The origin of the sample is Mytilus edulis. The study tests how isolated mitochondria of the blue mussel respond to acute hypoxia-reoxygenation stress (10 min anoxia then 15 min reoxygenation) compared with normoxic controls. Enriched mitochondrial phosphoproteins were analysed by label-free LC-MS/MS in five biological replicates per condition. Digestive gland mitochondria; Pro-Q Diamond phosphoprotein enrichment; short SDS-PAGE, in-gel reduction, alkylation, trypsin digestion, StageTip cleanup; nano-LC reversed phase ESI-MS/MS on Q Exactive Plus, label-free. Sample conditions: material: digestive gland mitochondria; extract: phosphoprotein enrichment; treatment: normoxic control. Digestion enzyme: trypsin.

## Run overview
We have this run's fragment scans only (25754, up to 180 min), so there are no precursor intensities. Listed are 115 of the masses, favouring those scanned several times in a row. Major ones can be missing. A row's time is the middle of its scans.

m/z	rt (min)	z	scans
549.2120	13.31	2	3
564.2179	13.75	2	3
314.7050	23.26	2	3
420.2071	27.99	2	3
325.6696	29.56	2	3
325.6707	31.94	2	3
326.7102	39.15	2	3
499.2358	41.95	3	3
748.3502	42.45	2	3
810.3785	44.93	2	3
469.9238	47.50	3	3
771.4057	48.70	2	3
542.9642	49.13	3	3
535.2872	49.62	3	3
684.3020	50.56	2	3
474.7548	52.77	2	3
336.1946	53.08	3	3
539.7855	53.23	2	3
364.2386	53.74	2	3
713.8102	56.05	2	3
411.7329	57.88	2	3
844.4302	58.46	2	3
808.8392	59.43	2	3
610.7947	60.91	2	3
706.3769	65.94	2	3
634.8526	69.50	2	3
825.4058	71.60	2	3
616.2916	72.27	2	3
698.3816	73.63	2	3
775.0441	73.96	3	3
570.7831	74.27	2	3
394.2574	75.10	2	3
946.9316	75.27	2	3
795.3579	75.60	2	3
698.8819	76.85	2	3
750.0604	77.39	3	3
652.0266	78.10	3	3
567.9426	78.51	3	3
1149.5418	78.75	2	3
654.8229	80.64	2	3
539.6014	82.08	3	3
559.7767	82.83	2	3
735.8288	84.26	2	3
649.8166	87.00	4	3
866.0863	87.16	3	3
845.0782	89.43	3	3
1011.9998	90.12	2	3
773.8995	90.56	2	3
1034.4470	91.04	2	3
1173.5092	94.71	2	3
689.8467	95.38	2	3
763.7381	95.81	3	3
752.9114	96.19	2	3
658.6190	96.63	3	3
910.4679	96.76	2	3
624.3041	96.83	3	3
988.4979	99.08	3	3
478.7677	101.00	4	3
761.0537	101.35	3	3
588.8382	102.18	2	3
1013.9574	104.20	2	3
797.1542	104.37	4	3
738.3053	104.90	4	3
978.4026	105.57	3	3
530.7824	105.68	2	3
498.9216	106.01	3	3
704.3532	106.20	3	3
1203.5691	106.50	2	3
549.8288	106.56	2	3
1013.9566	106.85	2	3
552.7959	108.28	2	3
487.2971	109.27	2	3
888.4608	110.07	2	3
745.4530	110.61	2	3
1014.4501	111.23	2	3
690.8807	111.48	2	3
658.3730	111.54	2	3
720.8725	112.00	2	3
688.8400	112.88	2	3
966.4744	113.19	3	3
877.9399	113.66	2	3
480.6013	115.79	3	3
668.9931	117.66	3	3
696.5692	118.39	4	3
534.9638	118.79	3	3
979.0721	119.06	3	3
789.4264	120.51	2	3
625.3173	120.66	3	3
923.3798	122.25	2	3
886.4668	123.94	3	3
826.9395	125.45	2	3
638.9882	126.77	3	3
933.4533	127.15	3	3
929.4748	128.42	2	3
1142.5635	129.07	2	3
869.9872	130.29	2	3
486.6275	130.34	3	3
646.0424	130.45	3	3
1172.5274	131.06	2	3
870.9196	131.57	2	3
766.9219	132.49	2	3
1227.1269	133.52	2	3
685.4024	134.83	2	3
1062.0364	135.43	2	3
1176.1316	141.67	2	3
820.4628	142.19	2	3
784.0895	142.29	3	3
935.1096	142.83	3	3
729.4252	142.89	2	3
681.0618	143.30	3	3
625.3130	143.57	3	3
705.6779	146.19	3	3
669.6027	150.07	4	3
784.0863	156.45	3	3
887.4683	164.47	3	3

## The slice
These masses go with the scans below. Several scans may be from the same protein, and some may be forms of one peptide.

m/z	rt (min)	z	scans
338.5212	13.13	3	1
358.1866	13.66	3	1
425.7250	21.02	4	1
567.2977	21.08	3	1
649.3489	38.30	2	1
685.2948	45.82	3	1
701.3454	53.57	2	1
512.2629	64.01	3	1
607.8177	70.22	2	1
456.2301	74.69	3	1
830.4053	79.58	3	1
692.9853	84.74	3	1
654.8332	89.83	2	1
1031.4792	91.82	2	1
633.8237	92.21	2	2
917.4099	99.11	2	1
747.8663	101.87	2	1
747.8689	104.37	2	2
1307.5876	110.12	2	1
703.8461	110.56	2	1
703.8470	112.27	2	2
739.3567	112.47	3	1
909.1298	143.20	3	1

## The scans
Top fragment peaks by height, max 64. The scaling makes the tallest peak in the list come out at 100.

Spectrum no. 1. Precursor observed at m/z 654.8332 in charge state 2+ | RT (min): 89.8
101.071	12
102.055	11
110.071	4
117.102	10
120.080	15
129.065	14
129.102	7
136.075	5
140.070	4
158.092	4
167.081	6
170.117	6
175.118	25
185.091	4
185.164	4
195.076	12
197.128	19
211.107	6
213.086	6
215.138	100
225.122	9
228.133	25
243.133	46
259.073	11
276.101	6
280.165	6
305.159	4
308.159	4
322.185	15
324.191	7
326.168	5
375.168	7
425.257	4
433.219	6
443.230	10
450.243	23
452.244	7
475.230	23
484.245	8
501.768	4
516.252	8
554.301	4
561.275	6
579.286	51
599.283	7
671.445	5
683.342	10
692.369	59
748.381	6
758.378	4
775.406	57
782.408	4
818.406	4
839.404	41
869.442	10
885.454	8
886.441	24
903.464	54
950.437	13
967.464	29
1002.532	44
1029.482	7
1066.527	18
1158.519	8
Interpretation: EIVQM[Oxidation]IEQFR
Estimated probability: 99%
Protein: LRPPRC (MEDL_48051, A0A8S3TNW7)
Peak identities: 101.071 = imm Q, 102.055 = a1, 120.080 = imm F, 158.092 = y1-NH3, 175.118 = y1, 215.138 = a2, 225.122 = b2-H2O, 228.133 = int. VQ, 243.133 = b2, 276.101 = int. QM[Oxidation], 305.159 = y2-NH3, 322.185 = y2, 324.191 = b3-H2O, 375.168 = int. VQM[Oxidation], 433.219 = y3-NH3, 450.243 = y3, 452.244 = b4-H2O, 475.230 = y7-H2O++, 561.275 = y4-H2O, 579.286 = y4, 599.283 = b5-H2O, 692.369 = y5, 775.406 = y6-CH4SO, 839.404 = y6, 903.464 = y7-CH4SO, 950.437 = y7-NH3, 967.464 = y7, 1002.532 = y8-CH4SO, 1066.527 = y8

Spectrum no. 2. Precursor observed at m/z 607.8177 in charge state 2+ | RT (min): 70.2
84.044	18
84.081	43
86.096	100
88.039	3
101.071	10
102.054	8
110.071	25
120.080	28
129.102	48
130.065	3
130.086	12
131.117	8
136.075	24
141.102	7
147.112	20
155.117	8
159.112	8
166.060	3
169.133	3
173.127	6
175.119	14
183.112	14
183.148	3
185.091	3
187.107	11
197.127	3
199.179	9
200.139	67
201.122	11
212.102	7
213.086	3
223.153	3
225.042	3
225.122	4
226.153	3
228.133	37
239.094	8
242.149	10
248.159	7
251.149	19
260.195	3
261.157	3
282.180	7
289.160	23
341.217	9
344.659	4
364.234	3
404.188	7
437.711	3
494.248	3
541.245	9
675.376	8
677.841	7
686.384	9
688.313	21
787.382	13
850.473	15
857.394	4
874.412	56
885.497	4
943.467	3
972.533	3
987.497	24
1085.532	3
Interpretation: NLISVFHDNR
Estimated probability: 99%
Protein: Sorting nexin (MEDL_56230, A0A8S3UJS3)
Peak identities: 86.096 = imm L/I, 88.039 = imm D, 110.071 = imm H, 120.080 = imm F, 159.112 = int. SV-CO, 173.127 = int. IS-CO, 175.119 = y1, 183.112 = int. IS-H2O, 187.107 = int. SV, 200.139 = a2, 201.122 = int. IS, 228.133 = b2, 289.160 = y2, 341.217 = b3, 344.659 = y5++, 404.188 = y3, 437.711 = y7++, 494.248 = y8++, 541.245 = y4, 688.313 = y5, 787.382 = y6, 857.394 = y7-NH3, 874.412 = y7, 987.497 = y8

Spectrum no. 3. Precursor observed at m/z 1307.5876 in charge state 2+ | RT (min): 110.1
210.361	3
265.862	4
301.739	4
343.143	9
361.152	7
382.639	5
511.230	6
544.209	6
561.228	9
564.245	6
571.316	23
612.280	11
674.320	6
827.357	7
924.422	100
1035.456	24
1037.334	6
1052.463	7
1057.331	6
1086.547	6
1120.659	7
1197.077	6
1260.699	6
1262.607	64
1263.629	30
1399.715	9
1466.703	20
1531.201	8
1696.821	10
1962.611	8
Interpretation: C[Carbamidomethyl]TVAELESEEGFPIQPSQTGFC[Carbamidomethyl]K
Estimated probability: 90%
Protein: ARRB (MEDL_37092, A0A8S3SSM3)
Peak identities: 343.143 = b3-H2O, 361.152 = b3, 511.230 = y4, 561.228 = b5, 612.280 = y5, 674.320 = b6, 827.357 = y7, 924.422 = y8, 1035.456 = y9-NH3, 1052.463 = y9, 1262.607 = y11, 1466.703 = y13

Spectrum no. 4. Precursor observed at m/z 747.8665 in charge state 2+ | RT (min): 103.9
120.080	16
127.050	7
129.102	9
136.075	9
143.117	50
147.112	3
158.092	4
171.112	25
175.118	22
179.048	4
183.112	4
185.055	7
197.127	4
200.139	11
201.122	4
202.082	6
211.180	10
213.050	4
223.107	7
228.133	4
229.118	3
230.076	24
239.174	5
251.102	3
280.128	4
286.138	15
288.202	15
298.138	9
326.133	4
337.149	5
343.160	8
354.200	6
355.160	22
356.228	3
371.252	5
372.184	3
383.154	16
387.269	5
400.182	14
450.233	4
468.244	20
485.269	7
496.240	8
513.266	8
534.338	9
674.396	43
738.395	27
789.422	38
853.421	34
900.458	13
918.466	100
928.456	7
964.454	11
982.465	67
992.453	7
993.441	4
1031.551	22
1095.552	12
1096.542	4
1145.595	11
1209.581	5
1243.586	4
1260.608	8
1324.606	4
Interpretation: GLDNIEDGM[Oxidation]FVLR
Estimated probability: 99%
Protein: LRPPRC (MEDL_48051, A0A8S3TNW7)
Peak identities: 120.080 = imm F, 143.117 = a2, 158.092 = y1-NH3, 171.112 = b2, 175.118 = y1, 200.139 = int. NI-CO, 201.122 = int. LD-CO, 202.082 = int. DN-CO, 228.133 = int. NI, 229.118 = int. LD, 230.076 = int. DN, 286.138 = b3, 288.202 = y2, 343.160 = int. LDN, 372.184 = a4, 383.154 = b4-NH3, 387.269 = y3, 400.182 = b4, 485.269 = a5, 496.240 = b5-NH3, 513.266 = b5, 534.338 = y4, 674.396 = y6-CH4SO, 738.395 = y6, 789.422 = y7-CH4SO, 853.421 = y7, 918.466 = y8-CH4SO, 964.454 = y8-H2O, 982.465 = y8, 1031.551 = y9-CH4SO, 1095.552 = y9, 1145.595 = y10-CH4SO, 1209.581 = y10, 1324.606 = y11

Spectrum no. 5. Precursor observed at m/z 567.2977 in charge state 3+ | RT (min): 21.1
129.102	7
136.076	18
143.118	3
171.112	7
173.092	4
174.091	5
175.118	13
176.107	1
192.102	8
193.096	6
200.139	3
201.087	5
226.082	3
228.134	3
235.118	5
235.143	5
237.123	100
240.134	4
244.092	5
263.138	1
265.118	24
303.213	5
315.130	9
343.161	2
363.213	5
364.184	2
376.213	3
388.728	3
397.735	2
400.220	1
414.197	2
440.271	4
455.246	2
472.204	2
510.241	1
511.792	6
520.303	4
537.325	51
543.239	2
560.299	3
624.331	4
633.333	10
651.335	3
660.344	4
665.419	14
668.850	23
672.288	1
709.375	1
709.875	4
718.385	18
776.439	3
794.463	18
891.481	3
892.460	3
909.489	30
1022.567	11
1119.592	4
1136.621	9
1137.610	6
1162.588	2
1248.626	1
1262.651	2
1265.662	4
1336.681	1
Interpretation: TYVAENLDEKPHKR
Estimated probability: 99%
Protein: ARRB (MEDL_37092, A0A8S3SSM3)
Peak identities: 136.076 = imm Y, 143.118 = int. VA-CO, 171.112 = int. VA, 173.092 = int. AE-CO, 175.118 = y1, 200.139 = int. NL-CO, 201.087 = int. AE, 226.082 = int. EN-H2O, 228.134 = int. NL, 235.118 = int. PH, 235.143 = int. YV-CO, 237.123 = a2, 244.092 = int. EN, 263.138 = int. YV, 265.118 = b2, 303.213 = y2, 315.130 = int. AEN, 343.161 = int. NLD, 363.213 = int. KPH, 364.184 = b3, 388.728 = y6-H2O++, 397.735 = y6++, 414.197 = int. VAEN, 440.271 = y3, 455.246 = y7++, 472.204 = int. ENLD, 511.792 = y8++, 520.303 = y4-NH3, 537.325 = y4, 560.299 = y9-NH3++, 624.331 = y10-H2O++, 633.333 = y10++, 660.344 = y11-NH3++, 665.419 = y5, 668.850 = y11++, 709.375 = y12-H2O++, 709.875 = y12-NH3++, 718.385 = y12++, 794.463 = y6, 891.481 = y7-H2O, 892.460 = y7-NH3, 909.489 = y7, 1022.567 = y8, 1119.592 = y9-NH3, 1136.621 = y9, 1248.626 = y10-NH3, 1265.662 = y10, 1336.681 = y11

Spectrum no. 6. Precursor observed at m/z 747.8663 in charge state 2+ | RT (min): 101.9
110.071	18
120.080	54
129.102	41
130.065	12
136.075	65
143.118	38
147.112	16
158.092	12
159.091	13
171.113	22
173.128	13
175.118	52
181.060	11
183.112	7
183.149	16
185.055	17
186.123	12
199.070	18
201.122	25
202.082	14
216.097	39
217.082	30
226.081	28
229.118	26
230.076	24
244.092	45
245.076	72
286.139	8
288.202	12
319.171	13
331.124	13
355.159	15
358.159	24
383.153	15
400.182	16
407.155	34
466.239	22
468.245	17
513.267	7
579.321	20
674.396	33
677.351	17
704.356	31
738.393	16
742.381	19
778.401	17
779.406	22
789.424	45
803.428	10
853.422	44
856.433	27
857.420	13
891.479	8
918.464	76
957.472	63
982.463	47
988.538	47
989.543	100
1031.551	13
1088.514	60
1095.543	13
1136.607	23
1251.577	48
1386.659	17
Same precursor as scan 4, but 2 min earlier. Recurring here: that scan's b4, b5, y1, y2, y6, y7, y8 and y9.
Interpretation: GLDNIEDGM[Oxidation]FVLR
Estimated probability: 99%
Protein: LRPPRC (MEDL_48051, A0A8S3TNW7)
Peak identities: 120.080 = imm F, 143.118 = a2, 158.092 = y1-NH3, 171.113 = b2, 175.118 = y1, 286.139 = b3, 288.202 = y2, 358.159 = int. IED, 383.153 = b4-NH3, 400.182 = b4, 513.267 = b5, 674.396 = y6-CH4SO, 738.393 = y6, 789.424 = y7-CH4SO, 853.422 = y7, 918.464 = y8-CH4SO, 982.463 = y8, 1031.551 = y9-CH4SO, 1095.543 = y9

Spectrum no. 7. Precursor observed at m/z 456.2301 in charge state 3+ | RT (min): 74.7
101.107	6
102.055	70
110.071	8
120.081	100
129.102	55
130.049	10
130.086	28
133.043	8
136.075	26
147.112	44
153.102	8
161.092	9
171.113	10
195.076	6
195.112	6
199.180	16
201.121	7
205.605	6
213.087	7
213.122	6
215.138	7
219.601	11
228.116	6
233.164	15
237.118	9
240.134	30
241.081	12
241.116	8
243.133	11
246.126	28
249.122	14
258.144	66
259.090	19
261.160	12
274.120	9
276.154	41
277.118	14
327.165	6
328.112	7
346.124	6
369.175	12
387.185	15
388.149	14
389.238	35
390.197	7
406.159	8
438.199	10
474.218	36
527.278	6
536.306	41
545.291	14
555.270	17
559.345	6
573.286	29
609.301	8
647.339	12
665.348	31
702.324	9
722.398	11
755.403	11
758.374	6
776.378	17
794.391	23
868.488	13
Interpretation: none found

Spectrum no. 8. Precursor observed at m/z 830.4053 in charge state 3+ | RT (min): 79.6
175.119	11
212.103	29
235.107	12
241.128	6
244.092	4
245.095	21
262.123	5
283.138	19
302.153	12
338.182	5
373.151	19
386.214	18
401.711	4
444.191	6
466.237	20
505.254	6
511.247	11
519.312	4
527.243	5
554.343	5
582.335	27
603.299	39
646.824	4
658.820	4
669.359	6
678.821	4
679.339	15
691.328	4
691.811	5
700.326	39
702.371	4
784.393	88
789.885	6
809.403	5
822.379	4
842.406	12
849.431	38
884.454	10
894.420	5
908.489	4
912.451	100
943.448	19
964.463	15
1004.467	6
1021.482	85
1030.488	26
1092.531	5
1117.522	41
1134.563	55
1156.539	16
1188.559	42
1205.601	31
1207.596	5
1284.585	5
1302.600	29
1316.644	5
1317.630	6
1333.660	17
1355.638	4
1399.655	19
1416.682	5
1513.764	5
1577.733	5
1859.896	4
Interpretation: TRQPVSDQPM[Oxidation]QALGDFVHQYR
Estimated probability: 99%
Protein: LRPPRC (MEDL_48051, A0A8S3TNW7)
Peak identities: 175.119 = y1, 241.128 = b2-NH3, 244.092 = int. DQ, 245.095 = int. PM[Oxidation], 302.153 = y4++, 338.182 = y2, 373.151 = int. QPM[Oxidation], 386.214 = b3, 444.191 = int. PM[Oxidation]QA, 466.237 = y3, 505.254 = b9++, 511.247 = y8++, 527.243 = int. PVSDQ, 554.343 = a5, 582.335 = b5, 603.299 = y4, 658.820 = y11-NH3++, 669.359 = b6, 702.371 = y5, 784.393 = b7, 849.431 = y6, 884.454 = a8, 894.420 = b16++, 912.451 = b8, 964.463 = y7, 1004.467 = y8-NH3, 1021.482 = y8, 1134.563 = y9, 1156.539 = b10, 1205.601 = y10, 1284.585 = b11, 1316.644 = y11-NH3, 1333.660 = y11, 1355.638 = b12, 1577.733 = y13
Likely co-fragmented peptide: DFPNASSTYC[Carbamidomethyl]STLAK [z=2] - 519.312 = y5, 679.339 = y6, 842.406 = y7, 943.448 = y8, 1030.488 = y9, 1117.522 = y10, 1188.559 = y11, 1302.600 = y12, 1399.655 = y13

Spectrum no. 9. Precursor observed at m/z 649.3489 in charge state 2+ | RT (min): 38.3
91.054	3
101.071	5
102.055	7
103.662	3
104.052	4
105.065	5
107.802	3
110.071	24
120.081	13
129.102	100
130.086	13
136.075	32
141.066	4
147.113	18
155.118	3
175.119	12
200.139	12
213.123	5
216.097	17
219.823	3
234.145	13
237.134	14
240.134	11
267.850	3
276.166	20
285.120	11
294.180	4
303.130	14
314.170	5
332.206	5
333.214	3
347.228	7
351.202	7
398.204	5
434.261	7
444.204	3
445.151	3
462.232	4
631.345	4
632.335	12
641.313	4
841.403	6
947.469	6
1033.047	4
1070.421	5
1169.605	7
Interpretation: KAEKDEFVGFK
Estimated probability: 90%
Protein: Sorting nexin (MEDL_56230, A0A8S3UJS3)
Peak identities: 102.055 = imm E, 120.081 = imm F, 129.102 = y1-H2O, 130.086 = y1-NH3, 147.113 = y1, 200.139 = b2, 294.180 = y2, 351.202 = y3, 841.403 = y7

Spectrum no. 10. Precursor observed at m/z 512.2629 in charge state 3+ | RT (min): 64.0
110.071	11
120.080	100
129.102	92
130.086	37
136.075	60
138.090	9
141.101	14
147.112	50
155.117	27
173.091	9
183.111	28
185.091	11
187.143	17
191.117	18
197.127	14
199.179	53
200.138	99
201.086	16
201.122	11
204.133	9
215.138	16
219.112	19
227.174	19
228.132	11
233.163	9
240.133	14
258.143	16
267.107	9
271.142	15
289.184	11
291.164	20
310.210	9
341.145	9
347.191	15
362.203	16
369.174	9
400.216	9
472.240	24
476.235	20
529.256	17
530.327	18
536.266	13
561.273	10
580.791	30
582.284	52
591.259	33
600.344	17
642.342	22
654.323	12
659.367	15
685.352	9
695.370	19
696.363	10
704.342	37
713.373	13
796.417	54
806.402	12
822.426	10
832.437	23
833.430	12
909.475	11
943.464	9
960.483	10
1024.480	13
Interpretation: NLFAEQKIDEAEK
Estimated probability: 99%
Protein: a variant or close relative of LRPPRC (MEDL_48051, A0A8S3TNW7)
Peak identities: 120.080 = imm F, 129.102 = y1-H2O, 130.086 = y1-NH3, 147.112 = y1, 200.138 = a2, 228.132 = b2, 258.143 = y2-H2O, 347.191 = y3, 472.240 = y8-NH3++, 476.235 = y4, 536.266 = y9-H2O++, 580.791 = y10++, 591.259 = y5, 654.323 = y11++, 704.342 = y6, 832.437 = y7, 943.464 = y8-NH3

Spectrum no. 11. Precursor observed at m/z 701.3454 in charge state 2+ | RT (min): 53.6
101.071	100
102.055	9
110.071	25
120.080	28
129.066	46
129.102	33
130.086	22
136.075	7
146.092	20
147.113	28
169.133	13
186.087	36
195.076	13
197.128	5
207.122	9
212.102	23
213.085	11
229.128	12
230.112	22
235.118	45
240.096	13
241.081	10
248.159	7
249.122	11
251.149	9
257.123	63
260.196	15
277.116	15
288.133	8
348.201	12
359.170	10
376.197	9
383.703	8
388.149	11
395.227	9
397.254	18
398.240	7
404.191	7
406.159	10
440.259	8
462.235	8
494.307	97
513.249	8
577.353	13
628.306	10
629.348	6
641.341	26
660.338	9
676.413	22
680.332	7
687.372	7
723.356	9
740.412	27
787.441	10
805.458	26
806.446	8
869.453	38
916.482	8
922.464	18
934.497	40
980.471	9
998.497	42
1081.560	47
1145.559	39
Interpretation: AGQFEEVM[Oxidation]PHIK
Estimated probability: 99%
Protein: LRPPRC (MEDL_48051, A0A8S3TNW7)
Peak identities: 101.071 = a2, 102.055 = imm E, 110.071 = imm H, 120.080 = imm F, 129.066 = b2, 129.102 = y1-H2O, 130.086 = y1-NH3, 147.113 = y1, 186.087 = int. GQ, 207.122 = int. PH-CO, 229.128 = a3, 235.118 = int. PH, 240.096 = b3-NH3, 249.122 = int. FE-CO, 251.149 = int. HI, 257.123 = b3, 260.196 = y2, 277.116 = int. FE, 348.201 = int. PHI, 376.197 = a4, 388.149 = int. FEE-H2O, 397.254 = y3, 404.191 = b4, 406.159 = int. FEE, 494.307 = y4, 628.306 = y10-H2O++, 641.341 = y5, 676.413 = y6-CH4SO, 740.412 = y6, 805.458 = y7-CH4SO, 869.453 = y7, 934.497 = y8-CH4SO, 998.497 = y8, 1081.560 = y9-CH4SO, 1145.559 = y9

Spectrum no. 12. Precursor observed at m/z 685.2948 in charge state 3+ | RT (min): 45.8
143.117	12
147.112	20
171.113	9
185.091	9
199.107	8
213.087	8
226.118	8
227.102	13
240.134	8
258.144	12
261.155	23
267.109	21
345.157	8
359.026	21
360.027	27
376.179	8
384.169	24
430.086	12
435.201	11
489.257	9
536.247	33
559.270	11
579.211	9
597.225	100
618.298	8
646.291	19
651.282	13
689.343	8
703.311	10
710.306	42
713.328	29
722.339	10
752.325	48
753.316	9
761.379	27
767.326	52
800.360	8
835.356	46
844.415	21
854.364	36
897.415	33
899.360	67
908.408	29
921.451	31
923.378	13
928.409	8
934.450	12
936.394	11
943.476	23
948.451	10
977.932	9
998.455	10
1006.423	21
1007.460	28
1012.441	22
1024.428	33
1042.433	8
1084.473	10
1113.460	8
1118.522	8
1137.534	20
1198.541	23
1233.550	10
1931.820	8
Interpretation: HEDTNLGSSTIM[Oxidation]TDTC[Carbamidomethyl]QK
Estimated probability: 99%
Protein: ARRB (MEDL_37092, A0A8S3SSM3)
Peak identities: 143.117 = int. LG-CO, 147.112 = y1, 171.113 = int. LG, 258.144 = y2-NH3, 267.109 = b2, 384.169 = b7++, 435.201 = y3, 536.247 = y4, 579.211 = b5-H2O, 597.225 = b5, 651.282 = y5, 710.306 = b6, 752.325 = y6, 767.326 = b7, 835.356 = y7-CH4SO, 854.364 = b8, 899.360 = y7, 923.378 = b9-H2O, 1012.441 = y8, 1024.428 = b10-H2O, 1042.433 = b10

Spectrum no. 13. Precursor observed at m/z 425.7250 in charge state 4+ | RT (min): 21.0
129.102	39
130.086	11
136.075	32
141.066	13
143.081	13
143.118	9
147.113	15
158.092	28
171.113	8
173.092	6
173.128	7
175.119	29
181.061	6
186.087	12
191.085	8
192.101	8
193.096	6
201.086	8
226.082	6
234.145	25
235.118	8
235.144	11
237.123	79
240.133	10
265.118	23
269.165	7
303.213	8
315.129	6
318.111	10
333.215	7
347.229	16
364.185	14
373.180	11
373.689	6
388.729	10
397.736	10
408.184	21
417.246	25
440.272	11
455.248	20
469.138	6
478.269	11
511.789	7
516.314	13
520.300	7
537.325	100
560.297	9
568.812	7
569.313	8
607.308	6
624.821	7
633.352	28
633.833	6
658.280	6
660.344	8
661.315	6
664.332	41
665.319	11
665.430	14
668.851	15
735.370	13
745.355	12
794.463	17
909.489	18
The same neutral mass as scan 5, in a different charge state and at about the same time. The peaks in common include scan 5's y3, y4, y6, y6++, y7, y7++, y8++ and y11++.
Interpretation: TYVAENLDEKPHKR
Estimated probability: 99%
Protein: ARRB (MEDL_37092, A0A8S3SSM3)
Peak identities: 136.075 = imm Y, 143.118 = int. VA-CO, 158.092 = y1-NH3, 171.113 = int. VA, 173.092 = int. AE-CO, 175.119 = y1, 201.086 = int. AE, 235.118 = int. PH, 237.123 = a2, 265.118 = b2, 269.165 = y4++, 303.213 = y2, 315.129 = int. AEN, 333.215 = y5++, 364.185 = b3, 388.729 = y6-H2O++, 397.736 = y6++, 440.272 = y3, 455.248 = y7++, 511.789 = y8++, 520.300 = y4-NH3, 537.325 = y4, 560.297 = y9-NH3++, 568.812 = y9++, 569.313 = y9++ isotope, 624.821 = y10-NH3++, 660.344 = y11-NH3++, 668.851 = y11++, 794.463 = y6, 909.489 = y7

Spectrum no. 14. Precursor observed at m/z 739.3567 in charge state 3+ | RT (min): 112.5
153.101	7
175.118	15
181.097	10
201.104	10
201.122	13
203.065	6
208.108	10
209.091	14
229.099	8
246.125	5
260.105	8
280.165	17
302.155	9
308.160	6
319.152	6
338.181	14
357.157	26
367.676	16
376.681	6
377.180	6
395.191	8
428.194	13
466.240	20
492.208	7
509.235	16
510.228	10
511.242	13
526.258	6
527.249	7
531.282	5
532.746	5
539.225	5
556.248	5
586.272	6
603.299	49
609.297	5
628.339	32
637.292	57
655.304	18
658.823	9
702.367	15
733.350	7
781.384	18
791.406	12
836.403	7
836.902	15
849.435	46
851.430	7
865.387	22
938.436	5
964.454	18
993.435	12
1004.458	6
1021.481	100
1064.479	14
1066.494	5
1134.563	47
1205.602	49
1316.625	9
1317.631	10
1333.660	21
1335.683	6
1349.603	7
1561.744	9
Relative to scan 8, the neutral mass is about 273.15 Da lighter. Shared peaks include scan 8's y5, y6, y7, y8, y8++, y9, y10 and y11.
Interpretation: QPVSDQPMQALGDFVHQYR
Estimated probability: 99%
Protein: LRPPRC (MEDL_48051, A0A8S3TNW7)
Peak identities: 175.118 = y1, 201.104 = int. PM-CO, 203.065 = int. SD, 208.108 = b2-H2O, 209.091 = b2-NH3, 229.099 = int. PM, 260.105 = int. MQ, 302.155 = y4++, 308.160 = b3-NH3, 338.181 = y2, 357.157 = int. QPM, 395.191 = b4-NH3, 428.194 = int. PMQA, 466.240 = y3, 509.235 = b5-H2O, 511.242 = y8++, 527.249 = b5, 586.272 = y4-NH3, 603.299 = y4, 637.292 = b6-H2O, 655.304 = b6, 658.823 = y11-NH3++, 702.367 = y5, 733.350 = precursor-H2O+++, 781.384 = y13++, 836.403 = y14-H2O++, 836.902 = y14-NH3++, 849.435 = y6, 865.387 = b8-H2O, 964.454 = y7, 993.435 = b9-H2O, 1004.458 = y8-NH3, 1021.481 = y8, 1064.479 = b10-H2O, 1134.563 = y9, 1205.602 = y10, 1316.625 = y11-NH3, 1317.631 = y11-NH3 isotope, 1333.660 = y11, 1349.603 = b13-H2O, 1561.744 = y13

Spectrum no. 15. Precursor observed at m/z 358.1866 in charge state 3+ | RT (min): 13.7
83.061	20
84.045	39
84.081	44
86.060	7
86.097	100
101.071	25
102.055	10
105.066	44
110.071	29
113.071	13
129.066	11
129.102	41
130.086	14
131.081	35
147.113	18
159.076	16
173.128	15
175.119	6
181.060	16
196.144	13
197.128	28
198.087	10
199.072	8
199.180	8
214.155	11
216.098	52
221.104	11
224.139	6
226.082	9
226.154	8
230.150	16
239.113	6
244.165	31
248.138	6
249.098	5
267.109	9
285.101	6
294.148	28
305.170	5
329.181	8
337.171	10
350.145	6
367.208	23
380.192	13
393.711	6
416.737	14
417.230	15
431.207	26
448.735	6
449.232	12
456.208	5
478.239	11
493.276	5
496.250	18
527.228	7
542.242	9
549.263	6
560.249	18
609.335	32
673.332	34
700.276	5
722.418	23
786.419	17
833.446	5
Interpretation: ASQILEHM[Oxidation]K
Estimated probability: 99%
Protein: LRPPRC (MEDL_48051, A0A8S3TNW7)
Peak identities: 84.045 = imm E-H2O, 84.081 = imm K-NH3, 86.097 = imm L/I, 101.071 = imm Q, 102.055 = imm E, 110.071 = imm H, 129.102 = y1-H2O, 130.086 = y1-NH3, 131.081 = a2, 147.113 = y1, 159.076 = b2, 230.150 = y2-CH4SO, 294.148 = y2, 305.170 = y5-CH4SO++, 329.181 = int. SQI, 337.171 = y5++, 367.208 = y3-CH4SO, 380.192 = int. LEH, 393.711 = y6++, 431.207 = y3, 448.735 = y7-H2O++, 449.232 = y7-NH3++, 493.276 = int. ILEH, 496.250 = y4-CH4SO, 527.228 = int. LEHM[Oxidation], 542.242 = y4-H2O, 560.249 = y4, 609.335 = y5-CH4SO, 673.332 = y5, 722.418 = y6-CH4SO, 786.419 = y6

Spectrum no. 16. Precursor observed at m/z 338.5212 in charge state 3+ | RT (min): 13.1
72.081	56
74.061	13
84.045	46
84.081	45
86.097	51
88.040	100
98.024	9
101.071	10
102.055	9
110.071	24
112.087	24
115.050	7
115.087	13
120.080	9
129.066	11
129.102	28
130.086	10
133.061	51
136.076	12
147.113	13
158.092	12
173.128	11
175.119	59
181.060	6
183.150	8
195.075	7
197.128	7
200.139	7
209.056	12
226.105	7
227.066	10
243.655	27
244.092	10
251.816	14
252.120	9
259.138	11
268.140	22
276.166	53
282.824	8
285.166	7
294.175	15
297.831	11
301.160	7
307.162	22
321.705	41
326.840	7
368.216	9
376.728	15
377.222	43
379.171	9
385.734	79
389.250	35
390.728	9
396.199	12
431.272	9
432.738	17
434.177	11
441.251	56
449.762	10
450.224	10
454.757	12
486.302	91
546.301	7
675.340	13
Interpretation: DQQRPLTR
Estimated probability: 99%
Protein: ARRB (MEDL_37092, A0A8S3SSM3)
Peak identities: 74.061 = imm T, 84.045 = imm Q-NH3, 86.097 = imm L/I, 88.040 = a1, 101.071 = imm Q, 112.087 = imm R-NH3, 158.092 = y1-NH3, 175.119 = y1, 227.066 = b2-NH3, 243.655 = y4++, 244.092 = b2, 259.138 = y2-NH3, 276.166 = y2, 285.166 = int. QR, 321.705 = y5++, 376.728 = y6-H2O++, 377.222 = y6-NH3++, 385.734 = y6++, 389.250 = y3, 441.251 = y7-NH3++, 449.762 = y7++, 486.302 = y4

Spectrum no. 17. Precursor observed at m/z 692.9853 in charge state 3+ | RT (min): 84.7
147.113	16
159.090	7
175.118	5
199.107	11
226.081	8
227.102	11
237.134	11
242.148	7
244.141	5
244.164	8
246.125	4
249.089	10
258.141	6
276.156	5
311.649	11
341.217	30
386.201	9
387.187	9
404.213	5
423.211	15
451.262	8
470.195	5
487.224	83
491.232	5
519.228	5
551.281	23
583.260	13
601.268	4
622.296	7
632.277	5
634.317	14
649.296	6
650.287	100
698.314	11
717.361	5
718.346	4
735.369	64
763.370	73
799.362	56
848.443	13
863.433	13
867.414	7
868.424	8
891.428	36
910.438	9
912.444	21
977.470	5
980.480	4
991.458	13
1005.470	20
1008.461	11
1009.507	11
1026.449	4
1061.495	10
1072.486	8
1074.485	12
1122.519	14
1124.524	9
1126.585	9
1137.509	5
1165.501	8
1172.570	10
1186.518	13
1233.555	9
Interpretation: SRQDYIQNC[Carbamidomethyl]ITM[Oxidation]FQEK
Estimated probability: 99%
Protein: LRPPRC (MEDL_48051, A0A8S3TNW7)
Peak identities: 147.113 = y1, 242.148 = int. IQ, 244.141 = b2, 249.089 = int. TM[Oxidation], 258.141 = y2-H2O, 276.156 = y2, 386.201 = y3-H2O, 387.187 = y3-NH3, 404.213 = y3, 470.195 = b4-NH3, 487.224 = b4, 551.281 = y4, 583.260 = b9++, 622.296 = a5, 632.277 = b5-H2O, 634.317 = y5-CH4SO, 650.287 = b5, 698.314 = y5, 735.369 = y6-CH4SO, 763.370 = b6, 799.362 = y6, 848.443 = y7-CH4SO, 863.433 = a7, 891.428 = b7, 912.444 = y7, 977.470 = a8, 1005.470 = b8, 1072.486 = y8, 1122.519 = y9-CH4SO, 1137.509 = a9, 1165.501 = b9, 1186.518 = y9

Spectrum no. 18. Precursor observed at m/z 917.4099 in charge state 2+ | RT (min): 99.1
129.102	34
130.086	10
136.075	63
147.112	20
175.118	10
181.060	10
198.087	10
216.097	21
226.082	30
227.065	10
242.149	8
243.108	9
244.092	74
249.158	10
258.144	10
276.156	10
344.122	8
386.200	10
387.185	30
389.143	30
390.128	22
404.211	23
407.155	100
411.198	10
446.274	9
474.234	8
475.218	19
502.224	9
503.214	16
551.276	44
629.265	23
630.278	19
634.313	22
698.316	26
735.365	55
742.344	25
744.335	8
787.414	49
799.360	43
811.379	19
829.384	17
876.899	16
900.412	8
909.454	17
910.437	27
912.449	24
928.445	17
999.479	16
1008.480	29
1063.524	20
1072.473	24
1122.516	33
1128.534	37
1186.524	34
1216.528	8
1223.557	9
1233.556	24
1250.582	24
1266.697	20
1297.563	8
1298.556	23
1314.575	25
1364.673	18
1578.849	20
Compared with scan 17, this peptide measures about 243.13 Da lighter. Shared peaks include scan 17's y2, y3, y4, y5, y6, y7, y8 and y9. Moved by the same mass: scan 17's b4 to 244.092 (b2 here), b5 to 407.155 (b3 here).
Interpretation: QDYIQNC[Carbamidomethyl]ITM[Oxidation]FQEK
Estimated probability: 99%
Protein: LRPPRC (MEDL_48051, A0A8S3TNW7)
Peak identities: 129.102 = y1-H2O, 130.086 = y1-NH3, 136.075 = imm Y, 147.112 = y1, 216.097 = a2, 226.082 = b2-H2O, 227.065 = b2-NH3, 242.149 = int. IQ, 243.108 = int. QN, 244.092 = b2, 258.144 = y2-H2O, 276.156 = y2, 386.200 = y3-H2O, 387.185 = y3-NH3, 389.143 = b3-H2O, 390.128 = b3-NH3, 404.211 = y3, 407.155 = b3, 502.224 = b4-H2O, 503.214 = b4-NH3, 551.276 = y4, 630.278 = b5-H2O, 634.313 = y5-CH4SO, 698.316 = y5, 735.365 = y6-CH4SO, 744.335 = b6-H2O, 799.360 = y6, 912.449 = y7, 1008.480 = y8-CH4SO, 1072.473 = y8, 1122.516 = y9-CH4SO, 1186.524 = y9, 1250.582 = y10-CH4SO, 1297.563 = y10-NH3, 1314.575 = y10

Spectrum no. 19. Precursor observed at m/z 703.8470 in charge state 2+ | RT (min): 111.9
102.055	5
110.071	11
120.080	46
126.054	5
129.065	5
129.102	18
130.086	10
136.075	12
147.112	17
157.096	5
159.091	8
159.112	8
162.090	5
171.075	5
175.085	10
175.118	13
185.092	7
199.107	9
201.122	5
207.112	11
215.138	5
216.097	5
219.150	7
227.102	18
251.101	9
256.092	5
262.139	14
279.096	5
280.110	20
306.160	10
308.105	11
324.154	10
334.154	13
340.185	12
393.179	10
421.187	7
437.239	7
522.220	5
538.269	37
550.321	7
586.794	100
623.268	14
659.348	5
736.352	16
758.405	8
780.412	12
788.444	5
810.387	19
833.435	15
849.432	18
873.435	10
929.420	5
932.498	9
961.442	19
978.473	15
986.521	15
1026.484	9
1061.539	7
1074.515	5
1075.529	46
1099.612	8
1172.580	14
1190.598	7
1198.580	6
Interpretation: unknown

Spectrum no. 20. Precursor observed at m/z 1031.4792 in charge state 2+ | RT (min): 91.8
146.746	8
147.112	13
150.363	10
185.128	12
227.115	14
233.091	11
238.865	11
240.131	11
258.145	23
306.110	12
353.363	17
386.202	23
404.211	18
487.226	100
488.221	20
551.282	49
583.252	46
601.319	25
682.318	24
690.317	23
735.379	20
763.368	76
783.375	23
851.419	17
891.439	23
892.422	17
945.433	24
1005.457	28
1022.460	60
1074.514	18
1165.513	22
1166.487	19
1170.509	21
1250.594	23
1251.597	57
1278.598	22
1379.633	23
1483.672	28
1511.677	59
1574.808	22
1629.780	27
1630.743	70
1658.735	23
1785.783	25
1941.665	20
Interpretation: SRQDYIQNC[Carbamidomethyl]ITMFQEK selected as M+1
Estimated probability: 99%
Protein: LRPPRC (MEDL_48051, A0A8S3TNW7)
Peak identities: 147.112 = y1, 227.115 = b2-NH3, 258.145 = y2-H2O, 386.202 = y3-H2O, 404.211 = y3, 487.226 = b4, 551.282 = y4, 583.252 = b9++, 682.318 = y5, 690.317 = b11++, 735.379 = a6, 763.368 = b6, 783.375 = y6, 891.439 = b7, 1005.457 = b8, 1022.460 = precursor-NH3++, 1165.513 = b9, 1170.509 = y9, 1250.594 = a10, 1251.597 = a10 isotope, 1278.598 = b10, 1379.633 = b11, 1785.783 = b14

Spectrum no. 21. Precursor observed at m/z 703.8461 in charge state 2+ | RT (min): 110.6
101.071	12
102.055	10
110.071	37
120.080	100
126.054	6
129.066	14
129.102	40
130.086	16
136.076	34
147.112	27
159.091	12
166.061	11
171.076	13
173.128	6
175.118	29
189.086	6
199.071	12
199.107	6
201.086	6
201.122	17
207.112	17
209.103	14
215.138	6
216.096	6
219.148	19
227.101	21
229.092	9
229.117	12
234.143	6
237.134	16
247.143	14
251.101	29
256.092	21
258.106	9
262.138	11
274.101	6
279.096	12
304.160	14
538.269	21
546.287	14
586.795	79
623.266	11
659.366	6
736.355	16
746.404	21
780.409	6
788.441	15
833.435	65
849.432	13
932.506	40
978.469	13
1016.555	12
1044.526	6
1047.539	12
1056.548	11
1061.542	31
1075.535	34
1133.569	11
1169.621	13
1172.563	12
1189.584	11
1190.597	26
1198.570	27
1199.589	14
Interpretation: not identified

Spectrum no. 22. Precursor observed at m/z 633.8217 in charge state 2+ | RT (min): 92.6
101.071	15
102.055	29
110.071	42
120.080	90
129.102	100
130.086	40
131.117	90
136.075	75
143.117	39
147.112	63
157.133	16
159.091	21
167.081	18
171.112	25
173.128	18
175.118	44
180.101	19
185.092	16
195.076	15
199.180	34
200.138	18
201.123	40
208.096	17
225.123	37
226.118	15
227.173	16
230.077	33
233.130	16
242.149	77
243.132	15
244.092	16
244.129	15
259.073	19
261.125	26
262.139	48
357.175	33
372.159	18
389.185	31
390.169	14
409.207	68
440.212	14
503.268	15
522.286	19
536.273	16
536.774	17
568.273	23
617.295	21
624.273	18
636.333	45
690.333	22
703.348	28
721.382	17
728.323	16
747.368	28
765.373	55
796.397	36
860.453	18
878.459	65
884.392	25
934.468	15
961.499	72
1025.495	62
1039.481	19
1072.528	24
Interpretation: LQM[Oxidation]LENIFDK
Estimated probability: 99%
Protein: LRPPRC (MEDL_48051, A0A8S3TNW7)
Peak identities: 101.071 = imm Q, 102.055 = imm E, 120.080 = imm F, 129.102 = y1-H2O, 130.086 = y1-NH3, 147.112 = y1, 225.123 = b2-NH3, 242.149 = b2, 244.129 = y2-H2O, 262.139 = y2, 357.175 = int. LEN, 372.159 = b3-NH3, 389.185 = b3, 390.169 = int. M[Oxidation]LE, 409.207 = y3, 522.286 = y4, 568.273 = y9-H2O++, 636.333 = y5, 728.323 = b6-NH3, 747.368 = y6-H2O, 765.373 = y6, 860.453 = y7-H2O, 878.459 = y7, 961.499 = y8-CH4SO, 1025.495 = y8

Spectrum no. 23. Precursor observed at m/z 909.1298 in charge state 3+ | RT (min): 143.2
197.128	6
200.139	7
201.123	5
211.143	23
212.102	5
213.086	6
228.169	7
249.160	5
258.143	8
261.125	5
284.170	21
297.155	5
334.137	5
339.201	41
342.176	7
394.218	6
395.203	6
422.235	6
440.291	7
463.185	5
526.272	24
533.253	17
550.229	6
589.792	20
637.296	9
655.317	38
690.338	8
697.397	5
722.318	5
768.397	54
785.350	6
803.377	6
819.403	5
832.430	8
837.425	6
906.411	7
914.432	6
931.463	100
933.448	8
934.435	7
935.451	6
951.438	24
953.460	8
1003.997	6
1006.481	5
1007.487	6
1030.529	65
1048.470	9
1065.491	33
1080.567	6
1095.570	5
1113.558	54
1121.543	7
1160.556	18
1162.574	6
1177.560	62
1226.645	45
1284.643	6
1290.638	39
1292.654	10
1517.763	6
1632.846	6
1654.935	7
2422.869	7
Interpretation: SGLPLQTSYFNNLLM[Oxidation]VYLENQHK
Estimated probability: 99%
Protein: LRPPRC (MEDL_48051, A0A8S3TNW7)
Peak identities: 211.143 = int. LP, 258.143 = b3, 261.125 = int. LM[Oxidation], 284.170 = y2, 339.201 = int. PLQ, 342.176 = int. NNL, 394.218 = y3-H2O, 395.203 = y3-NH3, 526.272 = y4, 637.296 = y5-H2O, 655.317 = y5, 768.397 = y6, 914.432 = y7-NH3, 931.463 = y7, 1006.481 = y16-NH3++, 1030.529 = y8, 1113.558 = y9-CH4SO, 1177.560 = y9, 1226.645 = y10-CH4SO, 1290.638 = y10, 1517.763 = y12

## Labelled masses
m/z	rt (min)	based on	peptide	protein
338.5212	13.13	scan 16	DQQRPLTR	ARRB (A0A8S3SSM3)
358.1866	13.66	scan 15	ASQILEHM[Oxidation]K	LRPPRC (A0A8S3TNW7)
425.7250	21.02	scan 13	TYVAENLDEKPHKR	ARRB (A0A8S3SSM3)
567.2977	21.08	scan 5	TYVAENLDEKPHKR	ARRB (A0A8S3SSM3)
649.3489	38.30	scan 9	KAEKDEFVGFK	Sorting nexin (A0A8S3UJS3)
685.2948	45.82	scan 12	HEDTNLGSSTIM[Oxidation]TDTC[Carbamidomethyl]QK	ARRB (A0A8S3SSM3)
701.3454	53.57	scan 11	AGQFEEVM[Oxidation]PHIK	LRPPRC (A0A8S3TNW7)
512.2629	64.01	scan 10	NLFAEQKIDEAEK	a variant or close relative of LRPPRC (A0A8S3TNW7)
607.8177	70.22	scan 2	NLISVFHDNR	Sorting nexin (A0A8S3UJS3)
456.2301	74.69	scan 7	unknown	-
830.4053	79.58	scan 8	TRQPVSDQPM[Oxidation]QALGDFVHQYR	LRPPRC (A0A8S3TNW7)
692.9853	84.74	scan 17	SRQDYIQNC[Carbamidomethyl]ITM[Oxidation]FQEK	LRPPRC (A0A8S3TNW7)
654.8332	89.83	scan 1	EIVQM[Oxidation]IEQFR	LRPPRC (A0A8S3TNW7)
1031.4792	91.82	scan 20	SRQDYIQNC[Carbamidomethyl]ITMFQEK selected as M+1	LRPPRC (A0A8S3TNW7)
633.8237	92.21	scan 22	LQM[Oxidation]LENIFDK	LRPPRC (A0A8S3TNW7)
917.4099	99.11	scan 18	QDYIQNC[Carbamidomethyl]ITM[Oxidation]FQEK	LRPPRC (A0A8S3TNW7)
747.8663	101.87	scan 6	GLDNIEDGM[Oxidation]FVLR	LRPPRC (A0A8S3TNW7)
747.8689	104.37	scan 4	GLDNIEDGM[Oxidation]FVLR	LRPPRC (A0A8S3TNW7)
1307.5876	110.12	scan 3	C[Carbamidomethyl]TVAELESEEGFPIQPSQTGFC[Carbamidomethyl]K	ARRB (A0A8S3SSM3)
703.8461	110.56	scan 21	unknown	-
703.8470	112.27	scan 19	unknown	-
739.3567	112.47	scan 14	QPVSDQPMQALGDFVHQYR	LRPPRC (A0A8S3TNW7)
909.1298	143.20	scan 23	SGLPLQTSYFNNLLM[Oxidation]VYLENQHK	LRPPRC (A0A8S3TNW7)

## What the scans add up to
- Scans 1, 4, 6, 8, 10, 11, 14, 15, 17, 18, 20, 22 and 23: 11 peptides of LRPPRC (MEDL_48051, A0A8S3TNW7) or of its close relatives.
- Scans 2 and 9: 2 peptides of Sorting nexin (MEDL_56230, A0A8S3UJS3). These scans cover residues 352-362 and 399-408 of its 579 residues.
- Scans 3, 5, 12, 13 and 16: 4 peptides of ARRB (MEDL_37092, A0A8S3SSM3). These scans cover residues 104-111, 160-173, 263-285 and 310-327 of its 425 residues.